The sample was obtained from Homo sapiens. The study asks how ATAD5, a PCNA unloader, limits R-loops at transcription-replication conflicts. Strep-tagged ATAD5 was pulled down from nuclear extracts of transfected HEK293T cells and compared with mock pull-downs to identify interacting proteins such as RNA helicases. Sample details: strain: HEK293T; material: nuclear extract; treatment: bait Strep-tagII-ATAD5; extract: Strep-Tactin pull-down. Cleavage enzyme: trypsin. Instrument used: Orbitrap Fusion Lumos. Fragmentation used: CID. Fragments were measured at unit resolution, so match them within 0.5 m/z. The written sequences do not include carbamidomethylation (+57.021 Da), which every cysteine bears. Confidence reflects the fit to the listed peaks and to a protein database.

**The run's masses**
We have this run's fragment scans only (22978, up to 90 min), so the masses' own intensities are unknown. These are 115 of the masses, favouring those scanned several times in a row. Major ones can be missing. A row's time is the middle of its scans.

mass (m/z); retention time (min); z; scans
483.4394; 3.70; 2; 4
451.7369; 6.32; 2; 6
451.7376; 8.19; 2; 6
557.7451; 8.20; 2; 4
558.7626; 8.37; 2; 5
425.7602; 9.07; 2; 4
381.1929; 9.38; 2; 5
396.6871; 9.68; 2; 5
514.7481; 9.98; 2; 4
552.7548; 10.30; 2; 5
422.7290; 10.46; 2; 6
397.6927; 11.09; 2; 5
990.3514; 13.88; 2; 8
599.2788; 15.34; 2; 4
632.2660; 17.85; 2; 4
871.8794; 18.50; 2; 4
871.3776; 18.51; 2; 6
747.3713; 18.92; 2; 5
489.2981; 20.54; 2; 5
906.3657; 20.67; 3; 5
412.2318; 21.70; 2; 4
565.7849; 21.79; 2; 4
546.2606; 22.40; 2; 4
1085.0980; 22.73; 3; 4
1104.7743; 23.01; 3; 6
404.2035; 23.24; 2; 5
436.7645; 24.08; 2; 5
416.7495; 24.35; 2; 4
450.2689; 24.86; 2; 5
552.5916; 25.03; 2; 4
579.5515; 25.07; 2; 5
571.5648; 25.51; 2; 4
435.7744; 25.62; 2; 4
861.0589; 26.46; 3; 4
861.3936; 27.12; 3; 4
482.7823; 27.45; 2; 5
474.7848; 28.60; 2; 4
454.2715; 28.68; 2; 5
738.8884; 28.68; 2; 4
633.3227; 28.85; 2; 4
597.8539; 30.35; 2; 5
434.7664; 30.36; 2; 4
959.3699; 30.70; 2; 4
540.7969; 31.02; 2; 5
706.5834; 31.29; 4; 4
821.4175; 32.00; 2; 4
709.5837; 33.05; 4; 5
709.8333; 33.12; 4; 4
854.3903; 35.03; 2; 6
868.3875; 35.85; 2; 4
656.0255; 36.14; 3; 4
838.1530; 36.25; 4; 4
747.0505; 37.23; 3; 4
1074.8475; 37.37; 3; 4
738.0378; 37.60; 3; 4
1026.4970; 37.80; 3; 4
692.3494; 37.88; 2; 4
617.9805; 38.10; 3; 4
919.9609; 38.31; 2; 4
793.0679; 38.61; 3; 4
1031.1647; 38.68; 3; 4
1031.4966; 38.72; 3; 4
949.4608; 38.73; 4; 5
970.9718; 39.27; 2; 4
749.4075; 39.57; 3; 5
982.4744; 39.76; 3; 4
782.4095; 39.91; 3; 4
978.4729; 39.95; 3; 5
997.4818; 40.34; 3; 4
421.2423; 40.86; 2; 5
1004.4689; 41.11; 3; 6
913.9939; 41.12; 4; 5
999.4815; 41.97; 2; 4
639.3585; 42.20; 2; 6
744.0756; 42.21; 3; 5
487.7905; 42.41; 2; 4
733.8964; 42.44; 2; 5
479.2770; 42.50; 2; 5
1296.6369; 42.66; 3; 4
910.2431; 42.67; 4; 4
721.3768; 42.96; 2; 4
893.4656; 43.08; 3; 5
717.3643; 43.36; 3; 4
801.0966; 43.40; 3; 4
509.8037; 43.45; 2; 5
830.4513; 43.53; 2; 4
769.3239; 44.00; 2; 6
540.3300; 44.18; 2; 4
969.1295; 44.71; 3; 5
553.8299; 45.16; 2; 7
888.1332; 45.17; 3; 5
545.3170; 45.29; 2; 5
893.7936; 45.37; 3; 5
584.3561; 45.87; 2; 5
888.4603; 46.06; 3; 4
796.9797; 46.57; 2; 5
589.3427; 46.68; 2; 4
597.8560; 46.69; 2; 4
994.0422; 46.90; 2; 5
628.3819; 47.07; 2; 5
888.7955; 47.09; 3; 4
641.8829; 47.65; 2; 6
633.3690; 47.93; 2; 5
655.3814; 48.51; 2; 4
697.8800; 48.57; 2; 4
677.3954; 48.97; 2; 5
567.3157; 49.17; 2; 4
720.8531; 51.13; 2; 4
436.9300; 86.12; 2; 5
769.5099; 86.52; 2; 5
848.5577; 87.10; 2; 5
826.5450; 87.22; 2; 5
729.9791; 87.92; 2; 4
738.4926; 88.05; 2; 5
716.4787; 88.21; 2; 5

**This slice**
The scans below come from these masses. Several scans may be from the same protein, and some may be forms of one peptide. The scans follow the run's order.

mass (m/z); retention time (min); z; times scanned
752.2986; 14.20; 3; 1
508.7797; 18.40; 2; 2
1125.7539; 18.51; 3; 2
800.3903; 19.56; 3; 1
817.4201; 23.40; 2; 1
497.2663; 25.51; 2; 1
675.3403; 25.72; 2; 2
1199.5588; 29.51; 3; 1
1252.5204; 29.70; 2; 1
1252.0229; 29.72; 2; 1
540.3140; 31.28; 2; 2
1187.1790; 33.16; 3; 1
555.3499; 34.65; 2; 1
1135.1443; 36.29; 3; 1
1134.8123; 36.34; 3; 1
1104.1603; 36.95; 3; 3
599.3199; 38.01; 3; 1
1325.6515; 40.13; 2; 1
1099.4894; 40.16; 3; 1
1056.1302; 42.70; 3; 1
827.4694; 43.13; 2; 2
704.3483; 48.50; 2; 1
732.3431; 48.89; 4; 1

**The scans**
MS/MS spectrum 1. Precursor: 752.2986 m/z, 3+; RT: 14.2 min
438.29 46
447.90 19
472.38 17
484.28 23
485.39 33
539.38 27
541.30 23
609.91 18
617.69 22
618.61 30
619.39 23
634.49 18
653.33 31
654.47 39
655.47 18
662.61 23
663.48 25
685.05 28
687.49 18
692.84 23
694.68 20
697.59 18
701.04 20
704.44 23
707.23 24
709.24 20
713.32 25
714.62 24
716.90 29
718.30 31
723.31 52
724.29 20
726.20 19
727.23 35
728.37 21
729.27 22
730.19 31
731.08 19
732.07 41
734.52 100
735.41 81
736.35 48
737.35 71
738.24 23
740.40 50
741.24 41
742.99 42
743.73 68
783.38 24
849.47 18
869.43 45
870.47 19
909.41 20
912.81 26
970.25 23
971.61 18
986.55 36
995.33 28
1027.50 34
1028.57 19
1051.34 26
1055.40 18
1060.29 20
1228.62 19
Best hit: HQEEESETEEDEEDTPGHK 99%
Fragment ions:
438.29,y4
539.38,y5
654.47,y6
783.38,y7
1027.50,y9
995.33,y17 2+
653.33,b5
740.40,b6
869.43,b7
1228.62,b10
909.41,b15 2+
986.55,b17 2+
723.31,b6-NH3
541.30,b9-H2O 2+
663.48,b11-H2O 2+
655.47,y6 isotope
724.29,b6-NH3 isotope
870.47,b7 isotope
1028.57,y9 isotope

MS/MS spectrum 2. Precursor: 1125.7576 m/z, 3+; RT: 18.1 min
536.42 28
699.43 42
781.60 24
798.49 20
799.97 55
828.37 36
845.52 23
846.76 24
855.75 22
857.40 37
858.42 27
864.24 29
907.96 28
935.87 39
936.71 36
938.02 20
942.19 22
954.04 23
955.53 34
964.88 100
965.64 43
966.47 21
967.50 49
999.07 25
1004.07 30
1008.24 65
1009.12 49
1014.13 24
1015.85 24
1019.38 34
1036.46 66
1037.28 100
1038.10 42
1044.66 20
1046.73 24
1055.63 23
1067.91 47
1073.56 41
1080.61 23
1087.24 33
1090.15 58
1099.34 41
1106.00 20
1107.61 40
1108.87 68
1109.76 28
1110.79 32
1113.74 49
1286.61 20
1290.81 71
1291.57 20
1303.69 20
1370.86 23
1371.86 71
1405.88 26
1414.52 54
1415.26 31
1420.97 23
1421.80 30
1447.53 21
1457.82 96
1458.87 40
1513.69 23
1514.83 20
Best hit: TGSSQSSCCGQYGSGGSQSCSN(deam)GQHEYGSCGR 60% / TGSSQSSCCGQYGSGGSQ(deam)SCSNGQHEYGSCGR 20% / TGSSQSSCCGQYGSGGSQSCSNGQ(deam)HEYGSCGR 10% / TGSSQSSCCGQYGSGGSQSCSNGQHEYGSCGR as its M+1 isotope 5%
Fragment ions under the best match:
536.42,y5
699.43,y6
828.37,y7
864.24,y15 2+
907.96,y16 2+
964.88,y18 2+
1008.24,y19 2+
1037.28,y20 2+
1290.81,y24 2+
1370.86,y25 2+
1414.52,y26 2+
1303.69,b12
1447.53,b14
781.60,b16 2+
1113.74,b22 2+
1420.97,b27 2+

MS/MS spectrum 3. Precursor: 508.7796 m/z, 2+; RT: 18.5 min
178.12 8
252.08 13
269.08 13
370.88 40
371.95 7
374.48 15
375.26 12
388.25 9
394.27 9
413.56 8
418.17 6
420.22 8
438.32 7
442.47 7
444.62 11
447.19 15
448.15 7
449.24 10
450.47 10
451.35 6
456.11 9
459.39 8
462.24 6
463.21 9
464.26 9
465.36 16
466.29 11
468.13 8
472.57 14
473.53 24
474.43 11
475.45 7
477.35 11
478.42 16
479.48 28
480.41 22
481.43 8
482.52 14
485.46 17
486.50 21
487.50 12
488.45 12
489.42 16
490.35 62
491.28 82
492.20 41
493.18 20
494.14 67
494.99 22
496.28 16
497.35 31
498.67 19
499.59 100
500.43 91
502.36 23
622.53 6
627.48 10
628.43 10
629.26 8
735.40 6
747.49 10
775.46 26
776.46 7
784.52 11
Best hit: no confident match

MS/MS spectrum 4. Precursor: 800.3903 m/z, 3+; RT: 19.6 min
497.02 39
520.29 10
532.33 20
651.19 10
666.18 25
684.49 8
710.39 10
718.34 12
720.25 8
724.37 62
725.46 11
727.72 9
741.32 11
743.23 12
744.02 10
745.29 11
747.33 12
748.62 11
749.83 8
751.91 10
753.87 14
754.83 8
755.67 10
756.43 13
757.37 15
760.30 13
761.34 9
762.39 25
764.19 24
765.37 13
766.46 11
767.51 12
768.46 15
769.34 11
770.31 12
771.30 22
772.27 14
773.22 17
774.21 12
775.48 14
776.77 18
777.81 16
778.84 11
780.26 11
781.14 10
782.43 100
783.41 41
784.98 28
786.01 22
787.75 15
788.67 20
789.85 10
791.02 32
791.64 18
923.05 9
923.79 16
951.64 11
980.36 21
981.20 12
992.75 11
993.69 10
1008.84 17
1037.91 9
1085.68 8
Best hit: GGGGPGGGGPGGGSAGGPSQPPGGGGPGIRK as its M+1 isotope 50%
Fragment ions:
684.49,y7
741.32,y8
992.75,y11
923.05,y22 2+
951.64,y23 2+
1008.84,y25 2+
1085.68,y27 2+
651.19,b10
747.33,b12-H2O
497.02,b8 or y11 2+
724.37,y27 3+ or y8-NH3
980.36,b15 or y24 2+

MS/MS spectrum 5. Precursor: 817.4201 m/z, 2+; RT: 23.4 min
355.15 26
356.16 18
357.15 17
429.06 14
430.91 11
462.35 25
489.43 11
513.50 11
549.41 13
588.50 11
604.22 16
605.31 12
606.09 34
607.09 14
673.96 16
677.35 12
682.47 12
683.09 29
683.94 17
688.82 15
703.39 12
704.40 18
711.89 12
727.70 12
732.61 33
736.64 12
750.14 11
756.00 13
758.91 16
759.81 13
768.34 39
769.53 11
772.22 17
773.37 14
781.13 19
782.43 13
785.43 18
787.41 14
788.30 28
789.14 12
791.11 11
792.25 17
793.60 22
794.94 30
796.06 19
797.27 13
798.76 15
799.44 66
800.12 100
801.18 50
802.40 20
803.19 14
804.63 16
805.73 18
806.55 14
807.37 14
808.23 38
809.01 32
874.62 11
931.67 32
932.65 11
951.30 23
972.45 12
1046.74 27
Best hit: VASGCLDINSSVKGAR 90%
Fragment ions:
704.40,y7
931.67,y9
1046.74,y10
732.61,y14 2+
768.34,y15 2+
588.50,b6
703.39,b7
808.23,prec-H2O 2+
932.65,y9 isotope

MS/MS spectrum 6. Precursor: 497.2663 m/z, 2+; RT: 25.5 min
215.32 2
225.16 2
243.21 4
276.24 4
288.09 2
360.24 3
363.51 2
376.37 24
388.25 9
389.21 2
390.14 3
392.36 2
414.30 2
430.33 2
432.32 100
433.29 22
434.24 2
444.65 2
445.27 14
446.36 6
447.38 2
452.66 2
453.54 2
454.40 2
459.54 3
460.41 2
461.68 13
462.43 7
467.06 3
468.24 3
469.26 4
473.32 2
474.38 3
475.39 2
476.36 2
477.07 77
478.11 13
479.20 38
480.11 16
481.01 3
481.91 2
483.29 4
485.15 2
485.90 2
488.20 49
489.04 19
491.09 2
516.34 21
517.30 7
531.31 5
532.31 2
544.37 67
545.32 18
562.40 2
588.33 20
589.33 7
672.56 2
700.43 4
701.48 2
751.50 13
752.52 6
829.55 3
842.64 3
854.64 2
Best hit: ELYGVGVEK 99%
Fragment ions:
276.24,y2
432.32,y4
531.31,y5
588.33,y6
751.50,y7
376.37,y7 2+
243.21,b2
562.40,b5
414.30,y4-H2O
225.16,b2-H2O
388.25,b3-H2O
445.27,b4-H2O
544.37,b5-H2O
700.43,b7-H2O
829.55,b8-H2O
215.32,a2
488.20,prec-H2O 2+
389.21,b3-H2O isotope
433.29,y4 isotope
532.31,y5 isotope
545.32,b5-H2O isotope
589.33,y6 isotope
701.48,b7-H2O isotope
752.52,y7 isotope

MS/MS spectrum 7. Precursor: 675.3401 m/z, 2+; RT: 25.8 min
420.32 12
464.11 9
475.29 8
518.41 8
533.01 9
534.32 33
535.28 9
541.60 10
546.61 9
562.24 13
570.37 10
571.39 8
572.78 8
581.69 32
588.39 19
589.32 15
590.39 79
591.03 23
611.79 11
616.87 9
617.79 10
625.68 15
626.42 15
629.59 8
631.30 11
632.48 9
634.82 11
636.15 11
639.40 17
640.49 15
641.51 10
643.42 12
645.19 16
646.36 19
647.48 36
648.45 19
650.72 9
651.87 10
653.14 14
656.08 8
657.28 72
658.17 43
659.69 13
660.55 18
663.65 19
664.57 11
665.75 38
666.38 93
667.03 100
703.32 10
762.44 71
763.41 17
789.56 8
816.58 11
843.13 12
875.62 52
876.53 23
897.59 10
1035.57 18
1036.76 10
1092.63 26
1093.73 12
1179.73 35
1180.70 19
Relative to scan 5, the neutral mass is about 284.16 Da lighter. Recurring here: that scan's b6 and b7. Moved by the same mass, divided by the ion's charge: scan 5's y7 to 420.32 (y4 here), y9 to 647.48 (y6 here), y10 to 762.44 (y7 here), y14 2+ to 590.39 (y11 2+ here).
Best hit: VASGCLDINSSVK 99%
Fragment ions:
420.32,y4
534.32,y5
647.48,y6
762.44,y7
875.62,y8
1035.57,y9
518.41,y9 2+
1092.63,y10
1179.73,y11
590.39,y11 2+
475.29,b5
588.39,b6
703.32,b7
816.58,b8
570.37,b6-H2O
666.38,prec-H2O 2+
535.28,y5 isotope
648.45,y6 isotope
763.41,y7 isotope
876.53,y8 isotope
1036.76,y9 isotope
1093.73,y10 isotope
1180.70,y11 isotope

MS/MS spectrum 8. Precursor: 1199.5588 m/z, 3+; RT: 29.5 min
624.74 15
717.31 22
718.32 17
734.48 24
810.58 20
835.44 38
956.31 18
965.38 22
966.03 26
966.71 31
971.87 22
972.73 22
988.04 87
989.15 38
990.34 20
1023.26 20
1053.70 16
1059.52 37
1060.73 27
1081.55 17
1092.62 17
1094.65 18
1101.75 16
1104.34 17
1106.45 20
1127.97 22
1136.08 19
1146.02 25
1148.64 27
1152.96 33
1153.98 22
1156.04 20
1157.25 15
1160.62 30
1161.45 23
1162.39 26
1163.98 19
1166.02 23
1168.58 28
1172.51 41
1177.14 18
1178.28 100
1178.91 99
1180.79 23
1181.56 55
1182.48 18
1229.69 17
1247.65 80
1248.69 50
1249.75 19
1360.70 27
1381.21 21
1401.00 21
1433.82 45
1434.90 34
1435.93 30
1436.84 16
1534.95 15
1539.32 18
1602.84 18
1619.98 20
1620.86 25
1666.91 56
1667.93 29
Best hit: TLLEGEESRM(ox)SGECAPNVSVSVSTSHTTISGGGSR as its M+1 isotope 65% / TLLEGEESRM(ox)SGECAPN(deam)VSVSVSTSHTTISGGGSR 15%
Either deamidation, or the instrument picked a heavier isotope.
Fragment ions under the best match:
734.48,y8
835.44,y9
972.73,y10
1059.52,y11
1160.62,y12
1247.65,y13
1433.82,y15
1619.98,y17
810.58,y17 2+
1146.02,y23 2+
1162.39,b10
1666.91,b15
1381.21,b26 2+
1229.69,y13-H2O
717.31,y8-NH3 or y15 2+
1161.45,y12 isotope
1248.69,y13 isotope
1434.90,y15 isotope
1620.86,y17 isotope

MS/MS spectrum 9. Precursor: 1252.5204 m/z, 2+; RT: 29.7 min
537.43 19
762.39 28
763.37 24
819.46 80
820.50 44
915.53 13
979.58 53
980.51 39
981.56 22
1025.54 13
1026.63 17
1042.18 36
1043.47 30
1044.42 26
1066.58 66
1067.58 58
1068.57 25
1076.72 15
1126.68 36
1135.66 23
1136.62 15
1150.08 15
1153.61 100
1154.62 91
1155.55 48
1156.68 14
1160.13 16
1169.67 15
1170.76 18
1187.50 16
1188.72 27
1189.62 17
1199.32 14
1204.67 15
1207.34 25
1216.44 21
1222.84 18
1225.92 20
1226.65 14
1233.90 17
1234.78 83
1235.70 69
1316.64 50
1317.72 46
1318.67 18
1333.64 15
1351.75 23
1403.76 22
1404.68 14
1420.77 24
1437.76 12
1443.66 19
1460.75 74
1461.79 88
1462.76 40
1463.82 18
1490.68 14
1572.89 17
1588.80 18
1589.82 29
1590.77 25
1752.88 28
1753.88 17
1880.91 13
Best hit: FSTQCQYQGSYSSCGPQ(deam)FQSR 40% / FSTQCQYQGSYSSCGPQFQSR as its M+1 isotope 20% / FSTQCQYQ(deam)GSYSSCGPQFQSR 15% / FSTQCQYQGSYSSCGPQFQ(deam)SR 15%
Fragment ions under the best match:
537.43,y4
1067.58,y9
1154.62,y10
1404.68,y12
1461.79,y13
1589.82,y14
1752.88,y15
1880.91,y16
1135.66,y19 2+
915.53,b7
1043.47,b8
1187.50,b10
1437.76,b12
1443.66,y13-H2O
1025.54,b8-H2O
1026.63,b8-NH3
1169.67,b10-H2O
1333.64,b11-NH3
1068.57,y9 isotope
1155.55,y10 isotope
1462.76,y13 isotope
1590.77,y14 isotope
1753.88,y15 isotope

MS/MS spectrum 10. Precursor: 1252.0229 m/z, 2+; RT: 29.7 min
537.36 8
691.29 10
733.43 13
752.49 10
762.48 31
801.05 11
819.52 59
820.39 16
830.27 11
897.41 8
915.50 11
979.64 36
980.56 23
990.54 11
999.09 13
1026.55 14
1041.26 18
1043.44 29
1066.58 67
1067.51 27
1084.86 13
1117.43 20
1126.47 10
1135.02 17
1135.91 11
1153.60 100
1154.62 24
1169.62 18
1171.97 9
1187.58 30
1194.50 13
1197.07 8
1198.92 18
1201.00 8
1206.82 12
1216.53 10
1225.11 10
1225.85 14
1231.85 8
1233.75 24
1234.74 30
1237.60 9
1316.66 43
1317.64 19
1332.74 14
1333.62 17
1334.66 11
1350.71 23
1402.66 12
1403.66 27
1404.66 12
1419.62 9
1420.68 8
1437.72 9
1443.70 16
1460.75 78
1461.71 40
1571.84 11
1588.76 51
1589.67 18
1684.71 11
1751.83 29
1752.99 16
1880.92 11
Best hit: FSTQCQYQGSYSSCGPQFQSR 99%
Fragment ions:
537.36,y4
762.48,y6
819.52,y7
979.64,y8
1066.58,y9
1153.60,y10
1316.66,y11
1403.66,y12
1460.75,y13
1588.76,y14
1751.83,y15
1135.02,y19 2+
752.49,b6
915.50,b7
1043.44,b8
1187.58,b10
1350.71,b11
1437.72,b12
1684.71,b14
1443.70,y13-NH3
897.41,b7-H2O
1026.55,b8-NH3
1333.62,b11-NH3
1419.62,b12-H2O
1169.62,b10-H2O or y20-H2O 2+
820.39,y7 isotope
980.56,y8 isotope
1067.51,y9 isotope
1154.62,y10 isotope
1317.64,y11 isotope
1334.66,b11-NH3 isotope
1404.66,y12 isotope
1461.71,y13 isotope
1589.67,y14 isotope
1752.99,y15 isotope

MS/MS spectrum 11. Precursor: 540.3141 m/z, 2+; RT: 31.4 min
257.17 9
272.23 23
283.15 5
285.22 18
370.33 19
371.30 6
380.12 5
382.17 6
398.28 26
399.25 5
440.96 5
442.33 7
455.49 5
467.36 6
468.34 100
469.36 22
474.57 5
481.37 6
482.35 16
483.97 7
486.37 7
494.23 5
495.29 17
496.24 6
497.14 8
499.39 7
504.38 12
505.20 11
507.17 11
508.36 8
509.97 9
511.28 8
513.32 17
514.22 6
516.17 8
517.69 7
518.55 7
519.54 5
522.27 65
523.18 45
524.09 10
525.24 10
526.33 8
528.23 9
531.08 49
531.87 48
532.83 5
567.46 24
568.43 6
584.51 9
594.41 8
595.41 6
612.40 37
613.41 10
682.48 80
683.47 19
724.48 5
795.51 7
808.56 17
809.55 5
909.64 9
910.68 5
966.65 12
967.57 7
Best hit: IGGGIDVPVPR 99%
Fragment ions:
272.23,y2
371.30,y3
468.34,y4
567.46,y5
682.48,y6
795.51,y7
909.64,y9
455.49,y9 2+
966.65,y10
483.97,y10 2+
285.22,b4
398.28,b5
513.32,b6
612.40,b7
808.56,b9
495.29,b6-H2O
594.41,b7-H2O
257.17,a4
370.33,a5
531.08,prec-H2O 2+
399.25,b5 isotope
469.36,y4 isotope
496.24,b6-H2O isotope
514.22,b6 isotope
568.43,y5 isotope
613.41,b7 isotope
683.47,y6 isotope
809.55,b9 isotope
910.68,y9 isotope
967.57,y10 isotope

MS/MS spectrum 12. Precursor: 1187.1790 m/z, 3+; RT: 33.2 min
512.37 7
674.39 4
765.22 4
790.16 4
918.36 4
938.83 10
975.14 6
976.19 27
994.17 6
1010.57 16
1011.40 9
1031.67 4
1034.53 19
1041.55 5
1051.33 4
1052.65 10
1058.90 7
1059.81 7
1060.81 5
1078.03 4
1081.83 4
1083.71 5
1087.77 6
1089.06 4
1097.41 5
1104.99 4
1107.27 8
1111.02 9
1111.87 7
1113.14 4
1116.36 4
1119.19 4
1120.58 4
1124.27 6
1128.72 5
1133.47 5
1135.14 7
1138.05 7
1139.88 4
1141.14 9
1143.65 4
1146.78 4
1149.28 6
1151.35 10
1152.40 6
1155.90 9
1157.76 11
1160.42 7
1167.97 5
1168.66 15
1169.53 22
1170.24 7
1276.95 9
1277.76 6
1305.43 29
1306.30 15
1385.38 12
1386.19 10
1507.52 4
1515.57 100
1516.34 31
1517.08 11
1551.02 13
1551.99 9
Best hit: LDTEAPYCGPSSYNQGQ(deam)ESGAGCGPGDVFPERR 35% / LDTEAPYCGPSSYNQ(deam)GQESGAGCGPGDVFPERR 15% / LDTEAPYCGPSSYN(deam)QGQESGAGCGPGDVFPERR 10%
Same sequence; the site is what is uncertain.
Fragment ions under the best match:
938.83,y18 2+
1276.95,y24 2+
1305.43,y25 2+
1385.38,y26 2+
1515.57,y28 2+
1107.27,b21 2+
1034.53,b19-H2O 2+ or y29 3+
1551.02,y29 2+ or b30 2+

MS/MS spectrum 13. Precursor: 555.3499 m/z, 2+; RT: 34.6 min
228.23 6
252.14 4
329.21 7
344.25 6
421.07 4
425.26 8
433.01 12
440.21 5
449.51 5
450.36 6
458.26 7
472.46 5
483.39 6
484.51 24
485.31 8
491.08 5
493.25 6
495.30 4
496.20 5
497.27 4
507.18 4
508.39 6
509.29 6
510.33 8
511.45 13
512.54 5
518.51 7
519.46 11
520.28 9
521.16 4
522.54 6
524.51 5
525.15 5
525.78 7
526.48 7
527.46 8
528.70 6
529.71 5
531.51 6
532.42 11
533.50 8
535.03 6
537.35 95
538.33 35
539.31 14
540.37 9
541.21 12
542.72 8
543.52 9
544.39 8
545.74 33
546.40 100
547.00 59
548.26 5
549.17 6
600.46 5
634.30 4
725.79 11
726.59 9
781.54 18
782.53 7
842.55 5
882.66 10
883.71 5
Best hit: INTPLLTPLK 90%
Fragment ions:
458.26,y4
781.54,y7
882.66,y8
228.23,b2
329.21,b3
433.01,y8-H2O 2+
546.40,prec-H2O 2+
782.53,y7 isotope
883.71,y8 isotope

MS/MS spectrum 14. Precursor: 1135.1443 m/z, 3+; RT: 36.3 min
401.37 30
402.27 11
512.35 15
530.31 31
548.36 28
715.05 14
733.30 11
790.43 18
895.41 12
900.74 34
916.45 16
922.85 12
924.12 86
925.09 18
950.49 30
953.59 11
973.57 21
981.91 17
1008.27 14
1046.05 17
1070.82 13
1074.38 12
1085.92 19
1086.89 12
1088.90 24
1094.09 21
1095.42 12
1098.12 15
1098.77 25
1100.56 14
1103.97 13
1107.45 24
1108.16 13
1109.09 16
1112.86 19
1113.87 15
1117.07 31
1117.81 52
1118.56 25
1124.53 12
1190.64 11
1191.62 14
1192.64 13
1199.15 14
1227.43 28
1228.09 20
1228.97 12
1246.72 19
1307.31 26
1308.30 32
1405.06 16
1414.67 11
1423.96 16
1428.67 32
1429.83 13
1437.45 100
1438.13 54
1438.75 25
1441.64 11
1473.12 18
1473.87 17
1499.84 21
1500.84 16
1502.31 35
Best hit: LDTEAPYCGPSSYNQGQ(deam)ESGAGCGPGDVFPER 40% / LDTEAPYCGPSSYN(deam)QGQESGAGCGPGDVFPER 30% / LDTEAPYCGPSSYNQ(deam)GQESGAGCGPGDVFPER 20%
Same sequence; the site is what is uncertain.
Fragment ions under the best match:
401.37,y3
548.36,y4
916.45,y8
973.57,y9
1190.64,y11
981.91,y19 2+
1199.15,y23 2+
1437.45,y27 2+
1473.12,y28 2+
530.31,b5
790.43,b7
950.49,b8
1191.62,b11
1441.64,b13
1428.67,b28 2+
1502.31,b29 2+
512.35,b5-H2O
1107.45,b21 2+ or y21 2+
402.27,y3 isotope
1192.64,b11 isotope

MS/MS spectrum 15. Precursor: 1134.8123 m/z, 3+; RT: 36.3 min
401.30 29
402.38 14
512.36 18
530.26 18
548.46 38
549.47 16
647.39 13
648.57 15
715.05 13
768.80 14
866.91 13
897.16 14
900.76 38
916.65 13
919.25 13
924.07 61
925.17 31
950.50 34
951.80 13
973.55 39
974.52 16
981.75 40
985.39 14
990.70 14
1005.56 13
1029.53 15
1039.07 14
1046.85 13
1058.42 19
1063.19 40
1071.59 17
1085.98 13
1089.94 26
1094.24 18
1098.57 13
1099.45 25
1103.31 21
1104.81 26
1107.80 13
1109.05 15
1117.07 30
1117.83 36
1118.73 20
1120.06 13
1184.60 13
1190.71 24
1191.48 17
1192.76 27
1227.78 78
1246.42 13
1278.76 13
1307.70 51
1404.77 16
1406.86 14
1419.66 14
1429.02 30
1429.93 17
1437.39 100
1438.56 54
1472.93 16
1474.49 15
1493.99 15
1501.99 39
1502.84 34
Best hit: LDTEAPYCGPSSYNQGQESGAGCGPGDVFPER 90%
Fragment ions:
401.30,y3
548.46,y4
647.39,y5
916.65,y8
973.55,y9
1190.71,y11
981.75,y19 2+
1063.19,y20 2+
1437.39,y27 2+
1472.93,y28 2+
950.50,b8
1278.76,b12
1071.59,b20 2+
1501.99,b29 2+
512.36,b5-H2O
990.70,b18-H2O 2+
530.26,b5 or y4-H2O
549.47,y4 isotope
974.52,y9 isotope

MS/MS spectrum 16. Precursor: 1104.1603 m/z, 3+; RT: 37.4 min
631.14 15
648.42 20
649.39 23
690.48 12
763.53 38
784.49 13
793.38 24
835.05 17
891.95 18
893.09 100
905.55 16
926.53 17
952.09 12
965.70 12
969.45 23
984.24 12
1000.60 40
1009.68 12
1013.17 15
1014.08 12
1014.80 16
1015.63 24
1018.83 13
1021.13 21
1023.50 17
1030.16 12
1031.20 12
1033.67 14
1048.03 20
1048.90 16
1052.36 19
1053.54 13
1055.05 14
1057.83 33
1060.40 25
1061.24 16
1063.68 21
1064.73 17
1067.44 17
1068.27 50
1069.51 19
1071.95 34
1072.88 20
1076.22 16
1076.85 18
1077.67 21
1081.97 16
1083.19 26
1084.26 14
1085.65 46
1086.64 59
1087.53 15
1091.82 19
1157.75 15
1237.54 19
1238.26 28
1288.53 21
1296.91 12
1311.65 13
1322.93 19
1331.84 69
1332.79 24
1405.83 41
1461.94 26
Best hit: GSDELFSTCVTNGPFIM(ox)SSNSASAAN(deam)GNDSKK 75%
Fragment ions:
648.42,y6
763.53,y7
905.55,y9
1063.68,y11
793.38,y16 2+
1000.60,y20 2+
1057.83,y21 2+
1157.75,y23 2+
1237.54,y24 2+
1288.53,y25 2+
1331.84,y26 2+
1461.94,y28 2+
649.39,b6
1311.65,b12
1071.95,b20-H2O 2+
1064.73,y11 isotope

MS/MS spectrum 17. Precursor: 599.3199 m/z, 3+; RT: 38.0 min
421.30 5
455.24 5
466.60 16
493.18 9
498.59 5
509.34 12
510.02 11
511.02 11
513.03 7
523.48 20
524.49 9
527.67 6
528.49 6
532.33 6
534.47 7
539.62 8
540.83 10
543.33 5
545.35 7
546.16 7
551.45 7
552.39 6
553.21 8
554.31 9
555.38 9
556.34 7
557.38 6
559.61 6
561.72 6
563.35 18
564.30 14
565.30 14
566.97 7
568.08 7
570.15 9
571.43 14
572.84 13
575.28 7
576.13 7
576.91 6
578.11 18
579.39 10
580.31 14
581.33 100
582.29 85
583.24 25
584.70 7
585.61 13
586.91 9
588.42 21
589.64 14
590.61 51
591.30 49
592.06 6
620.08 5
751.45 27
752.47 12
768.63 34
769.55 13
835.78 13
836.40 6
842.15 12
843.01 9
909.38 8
Best hit: IM(ox)CILRELYGVGVEK 99%
Fragment ions:
588.42,y6
751.45,y7
575.28,y10 2+
768.63,y13 2+
842.15,y14 2+
421.30,b3
523.48,b8 2+
752.47,y7 isotope

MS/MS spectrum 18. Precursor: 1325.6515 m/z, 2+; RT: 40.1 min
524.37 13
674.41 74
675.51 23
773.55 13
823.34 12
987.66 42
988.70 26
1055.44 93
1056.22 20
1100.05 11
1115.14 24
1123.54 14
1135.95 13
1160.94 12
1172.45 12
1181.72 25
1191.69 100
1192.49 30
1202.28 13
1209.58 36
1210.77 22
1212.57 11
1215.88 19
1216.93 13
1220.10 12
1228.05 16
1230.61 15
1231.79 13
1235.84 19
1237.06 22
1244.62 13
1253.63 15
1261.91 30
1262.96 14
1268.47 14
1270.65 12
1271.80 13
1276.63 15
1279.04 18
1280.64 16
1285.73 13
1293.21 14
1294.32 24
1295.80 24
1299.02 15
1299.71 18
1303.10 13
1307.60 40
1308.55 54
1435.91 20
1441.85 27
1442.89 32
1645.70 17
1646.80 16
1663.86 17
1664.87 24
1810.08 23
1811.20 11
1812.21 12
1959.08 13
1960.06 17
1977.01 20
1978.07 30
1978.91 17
Best hit: ECHDPSDRLVPELDTIVPLESTK 90%
Fragment ions:
674.41,y6
773.55,y7
987.66,y9
1215.88,y11
1441.85,y13
1810.08,y16
1055.44,y19 2+
1209.58,b10
1663.86,b14
1977.01,b17
1202.28,b21 2+
823.34,b7-H2O
1191.69,b10-H2O
1645.70,b14-H2O
1959.08,b17-H2O
1960.06,b17-NH3
675.51,y6 isotope
988.70,y9 isotope
1210.77,b10 isotope
1216.93,y11 isotope
1811.20,y16 isotope

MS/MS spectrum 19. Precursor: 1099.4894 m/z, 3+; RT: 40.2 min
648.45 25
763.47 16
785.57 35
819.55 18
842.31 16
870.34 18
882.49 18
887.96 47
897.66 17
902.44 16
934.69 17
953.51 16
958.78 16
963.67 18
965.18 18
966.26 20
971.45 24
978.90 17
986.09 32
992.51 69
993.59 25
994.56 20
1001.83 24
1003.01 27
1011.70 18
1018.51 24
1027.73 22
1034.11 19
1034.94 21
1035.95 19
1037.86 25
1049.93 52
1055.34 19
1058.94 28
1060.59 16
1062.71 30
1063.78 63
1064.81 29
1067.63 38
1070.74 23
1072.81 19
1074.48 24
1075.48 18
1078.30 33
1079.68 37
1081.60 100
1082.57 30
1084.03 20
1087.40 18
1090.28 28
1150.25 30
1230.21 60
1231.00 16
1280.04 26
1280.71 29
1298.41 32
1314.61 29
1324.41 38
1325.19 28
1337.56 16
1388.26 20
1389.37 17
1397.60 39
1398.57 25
Best hit: ASNPDKVASTAFAENRN(deam)SETSDTTGTHESDR 15% / ASN(deam)PDKVASTAFAENRNSETSDTTGTHESDR 10%
Same sequence; the site is what is uncertain.
Fragment ions under the best match:
902.44,y8
819.55,y15 2+
897.66,y16 2+
870.34,b9
971.45,b10
887.96,b17 2+
1090.28,b21 2+
953.51,b10-H2O

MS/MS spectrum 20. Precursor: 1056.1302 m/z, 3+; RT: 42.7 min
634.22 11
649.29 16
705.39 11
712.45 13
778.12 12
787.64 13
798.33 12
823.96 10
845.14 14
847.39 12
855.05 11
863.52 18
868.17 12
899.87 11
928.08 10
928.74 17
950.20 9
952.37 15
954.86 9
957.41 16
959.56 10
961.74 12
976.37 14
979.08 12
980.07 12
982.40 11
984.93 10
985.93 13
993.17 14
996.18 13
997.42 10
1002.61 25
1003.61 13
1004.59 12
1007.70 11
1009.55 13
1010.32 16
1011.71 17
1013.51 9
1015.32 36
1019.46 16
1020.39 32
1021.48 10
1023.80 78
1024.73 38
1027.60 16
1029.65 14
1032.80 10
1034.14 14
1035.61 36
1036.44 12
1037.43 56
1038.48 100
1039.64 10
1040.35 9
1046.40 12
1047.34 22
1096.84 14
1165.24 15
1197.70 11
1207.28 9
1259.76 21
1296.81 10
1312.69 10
Best hit: GSDELFSTCVTNGPFIMSSNSASAANGNDSK as its M+1 isotope 70%
Fragment ions:
634.22,y6
705.39,y7
928.08,y19 2+
984.93,y20 2+
1035.61,y21 2+
1165.24,y23 2+
649.29,b6
863.52,y9 or b16 2+

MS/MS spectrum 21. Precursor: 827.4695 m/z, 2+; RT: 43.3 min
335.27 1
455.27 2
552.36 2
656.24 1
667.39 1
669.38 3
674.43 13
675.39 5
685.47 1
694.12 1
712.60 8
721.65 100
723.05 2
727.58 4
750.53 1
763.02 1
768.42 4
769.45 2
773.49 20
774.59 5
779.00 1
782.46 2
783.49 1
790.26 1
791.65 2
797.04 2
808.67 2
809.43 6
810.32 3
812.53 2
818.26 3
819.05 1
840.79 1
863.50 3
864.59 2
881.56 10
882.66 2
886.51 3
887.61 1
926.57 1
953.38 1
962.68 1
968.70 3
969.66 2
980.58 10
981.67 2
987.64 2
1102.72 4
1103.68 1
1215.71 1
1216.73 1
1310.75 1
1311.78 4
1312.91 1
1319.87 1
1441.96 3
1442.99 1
Against scan 18, this peptide measures about 996.36 Da lighter. The peaks in common include scan 18's y6, y7 and y13. Shifted by that mass: scan 18's b17 to 980.58 (b9 here).
Best hit: LVPELDTIVPLESTK 99%
Fragment ions:
335.27,y3
674.43,y6
773.49,y7
886.51,y8
1102.72,y10
1441.96,y13
721.65,y13 2+
768.42,b7
881.56,b8
980.58,b9
712.60,y13-H2O 2+
863.50,b8-H2O
675.39,y6 isotope
769.45,b7 isotope
774.59,y7 isotope
864.59,b8-H2O isotope
882.66,b8 isotope
887.61,y8 isotope
981.67,b9 isotope
1103.68,y10 isotope
1442.99,y13 isotope

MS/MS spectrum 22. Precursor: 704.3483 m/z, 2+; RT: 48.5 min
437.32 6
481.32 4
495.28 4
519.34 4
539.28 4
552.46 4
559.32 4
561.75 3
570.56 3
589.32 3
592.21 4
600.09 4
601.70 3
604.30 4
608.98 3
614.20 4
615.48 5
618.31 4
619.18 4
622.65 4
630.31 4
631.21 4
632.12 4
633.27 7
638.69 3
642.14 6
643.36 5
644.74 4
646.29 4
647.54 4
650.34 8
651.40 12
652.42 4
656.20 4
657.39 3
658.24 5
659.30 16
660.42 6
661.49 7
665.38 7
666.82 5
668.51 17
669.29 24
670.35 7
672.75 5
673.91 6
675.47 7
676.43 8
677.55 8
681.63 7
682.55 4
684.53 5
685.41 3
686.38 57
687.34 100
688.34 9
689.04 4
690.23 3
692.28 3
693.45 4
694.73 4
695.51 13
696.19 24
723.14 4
Best hit: not identified

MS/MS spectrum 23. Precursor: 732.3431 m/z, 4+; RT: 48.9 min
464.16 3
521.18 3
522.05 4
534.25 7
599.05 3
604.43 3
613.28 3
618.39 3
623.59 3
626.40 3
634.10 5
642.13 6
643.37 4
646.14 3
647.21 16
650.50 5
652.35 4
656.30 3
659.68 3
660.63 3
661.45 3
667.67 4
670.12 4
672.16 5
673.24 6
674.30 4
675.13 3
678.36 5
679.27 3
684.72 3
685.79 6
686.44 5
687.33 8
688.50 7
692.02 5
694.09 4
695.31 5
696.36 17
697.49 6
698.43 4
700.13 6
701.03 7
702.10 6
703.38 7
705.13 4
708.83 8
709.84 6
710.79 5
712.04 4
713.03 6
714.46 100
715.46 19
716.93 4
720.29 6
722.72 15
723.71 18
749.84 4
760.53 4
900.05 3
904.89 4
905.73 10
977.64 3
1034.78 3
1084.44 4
Best hit: GAAEGSGGDGEGPPGEAGAEKSSSAVAPQRSR 60%
Fragment ions:
714.46,y6
723.71,y22 3+
696.36,y6-H2O
697.49,y6-H2O isotope
715.46,y6 isotope

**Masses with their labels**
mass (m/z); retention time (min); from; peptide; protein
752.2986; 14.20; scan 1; HQEEESETEEDEEDTPGHK; FLG2, a contaminant
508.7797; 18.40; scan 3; unlabelled; -
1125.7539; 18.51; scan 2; TGSSQSSCCGQYGSGGSQSCSN(deam)GQHEYGSCGR (modification uncertain); FLG2, a contaminant
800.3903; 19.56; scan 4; GGGGPGGGGPGGGSAGGPSQPPGGGGPGIRK as its M+1 isotope (uncertain); KHSRP, if the peptide is right
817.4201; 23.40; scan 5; VASGCLDINSSVKGAR; PCCB
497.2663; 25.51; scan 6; ELYGVGVEK; RFC3
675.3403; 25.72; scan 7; VASGCLDINSSVK; PCCB
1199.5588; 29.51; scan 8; TLLEGEESRM(ox)SGECAPNVSVSVSTSHTTISGGGSR as its M+1 isotope (uncertain); KRT1 (or a close relative), a contaminant
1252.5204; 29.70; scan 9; FSTQCQYQGSYSSCGPQ(deam)FQSR (modification uncertain); KPRP (or a close relative), a contaminant
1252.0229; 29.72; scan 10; FSTQCQYQGSYSSCGPQFQSR; KPRP (or a close relative), a contaminant
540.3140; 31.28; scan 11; IGGGIDVPVPR; KHSRP
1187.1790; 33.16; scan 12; LDTEAPYCGPSSYNQGQ(deam)ESGAGCGPGDVFPERR (only a guess); KPRP (or a close relative), a contaminant, if the peptide is right
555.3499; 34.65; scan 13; INTPLLTPLK; USP1
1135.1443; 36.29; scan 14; LDTEAPYCGPSSYNQGQ(deam)ESGAGCGPGDVFPER (site uncertain); KPRP (or a close relative), a contaminant
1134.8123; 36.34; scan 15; LDTEAPYCGPSSYNQGQESGAGCGPGDVFPER; KPRP (or a close relative), a contaminant
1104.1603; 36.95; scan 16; GSDELFSTCVTNGPFIM(ox)SSNSASAAN(deam)GNDSKK (uncertain); PTBP1, if the peptide is right
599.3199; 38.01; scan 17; IM(ox)CILRELYGVGVEK; RFC3
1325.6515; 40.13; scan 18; ECHDPSDRLVPELDTIVPLESTK; PCCB
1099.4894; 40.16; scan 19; ASNPDKVASTAFAENRN(deam)SETSDTTGTHESDR (only a guess); USP1, if the peptide is right
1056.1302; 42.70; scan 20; GSDELFSTCVTNGPFIMSSNSASAANGNDSK as its M+1 isotope (uncertain); PTBP1, if the peptide is right
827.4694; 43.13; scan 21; LVPELDTIVPLESTK; PCCB
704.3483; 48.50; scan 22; unlabelled; -
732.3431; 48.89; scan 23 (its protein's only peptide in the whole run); GAAEGSGGDGEGPPGEAGAEKSSSAVAPQRSR (uncertain); HOXD11, if the peptide is right (rests on one peptide)

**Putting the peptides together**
- Scans 1 and 2: 2 peptides of Filaggrin-2 (FLG2, Q5D862), a common contaminant. These scans cover residues 108-126 and 372-403 of its 2391 residues.
- Scans 5, 7, 18 and 21: 4 peptides of Propionyl-CoA carboxylase beta chain, mitochondrial (PCCB, P05166). These scans cover residues 290-312 and 361-376 of its 539 residues.
- Scans 6 and 17: 2 peptides of Replication factor C subunit 3 (RFC3, P40938). These scans cover residues 52-66 of its 356 residues.
- Scans 9, 10, 14 and 15: 2 peptides of Keratinocyte proline-rich protein (KPRP, Q5T749), a common contaminant. These scans cover residues 178-198 and 523-554 of its 579 residues. Scan 12 may belong here too.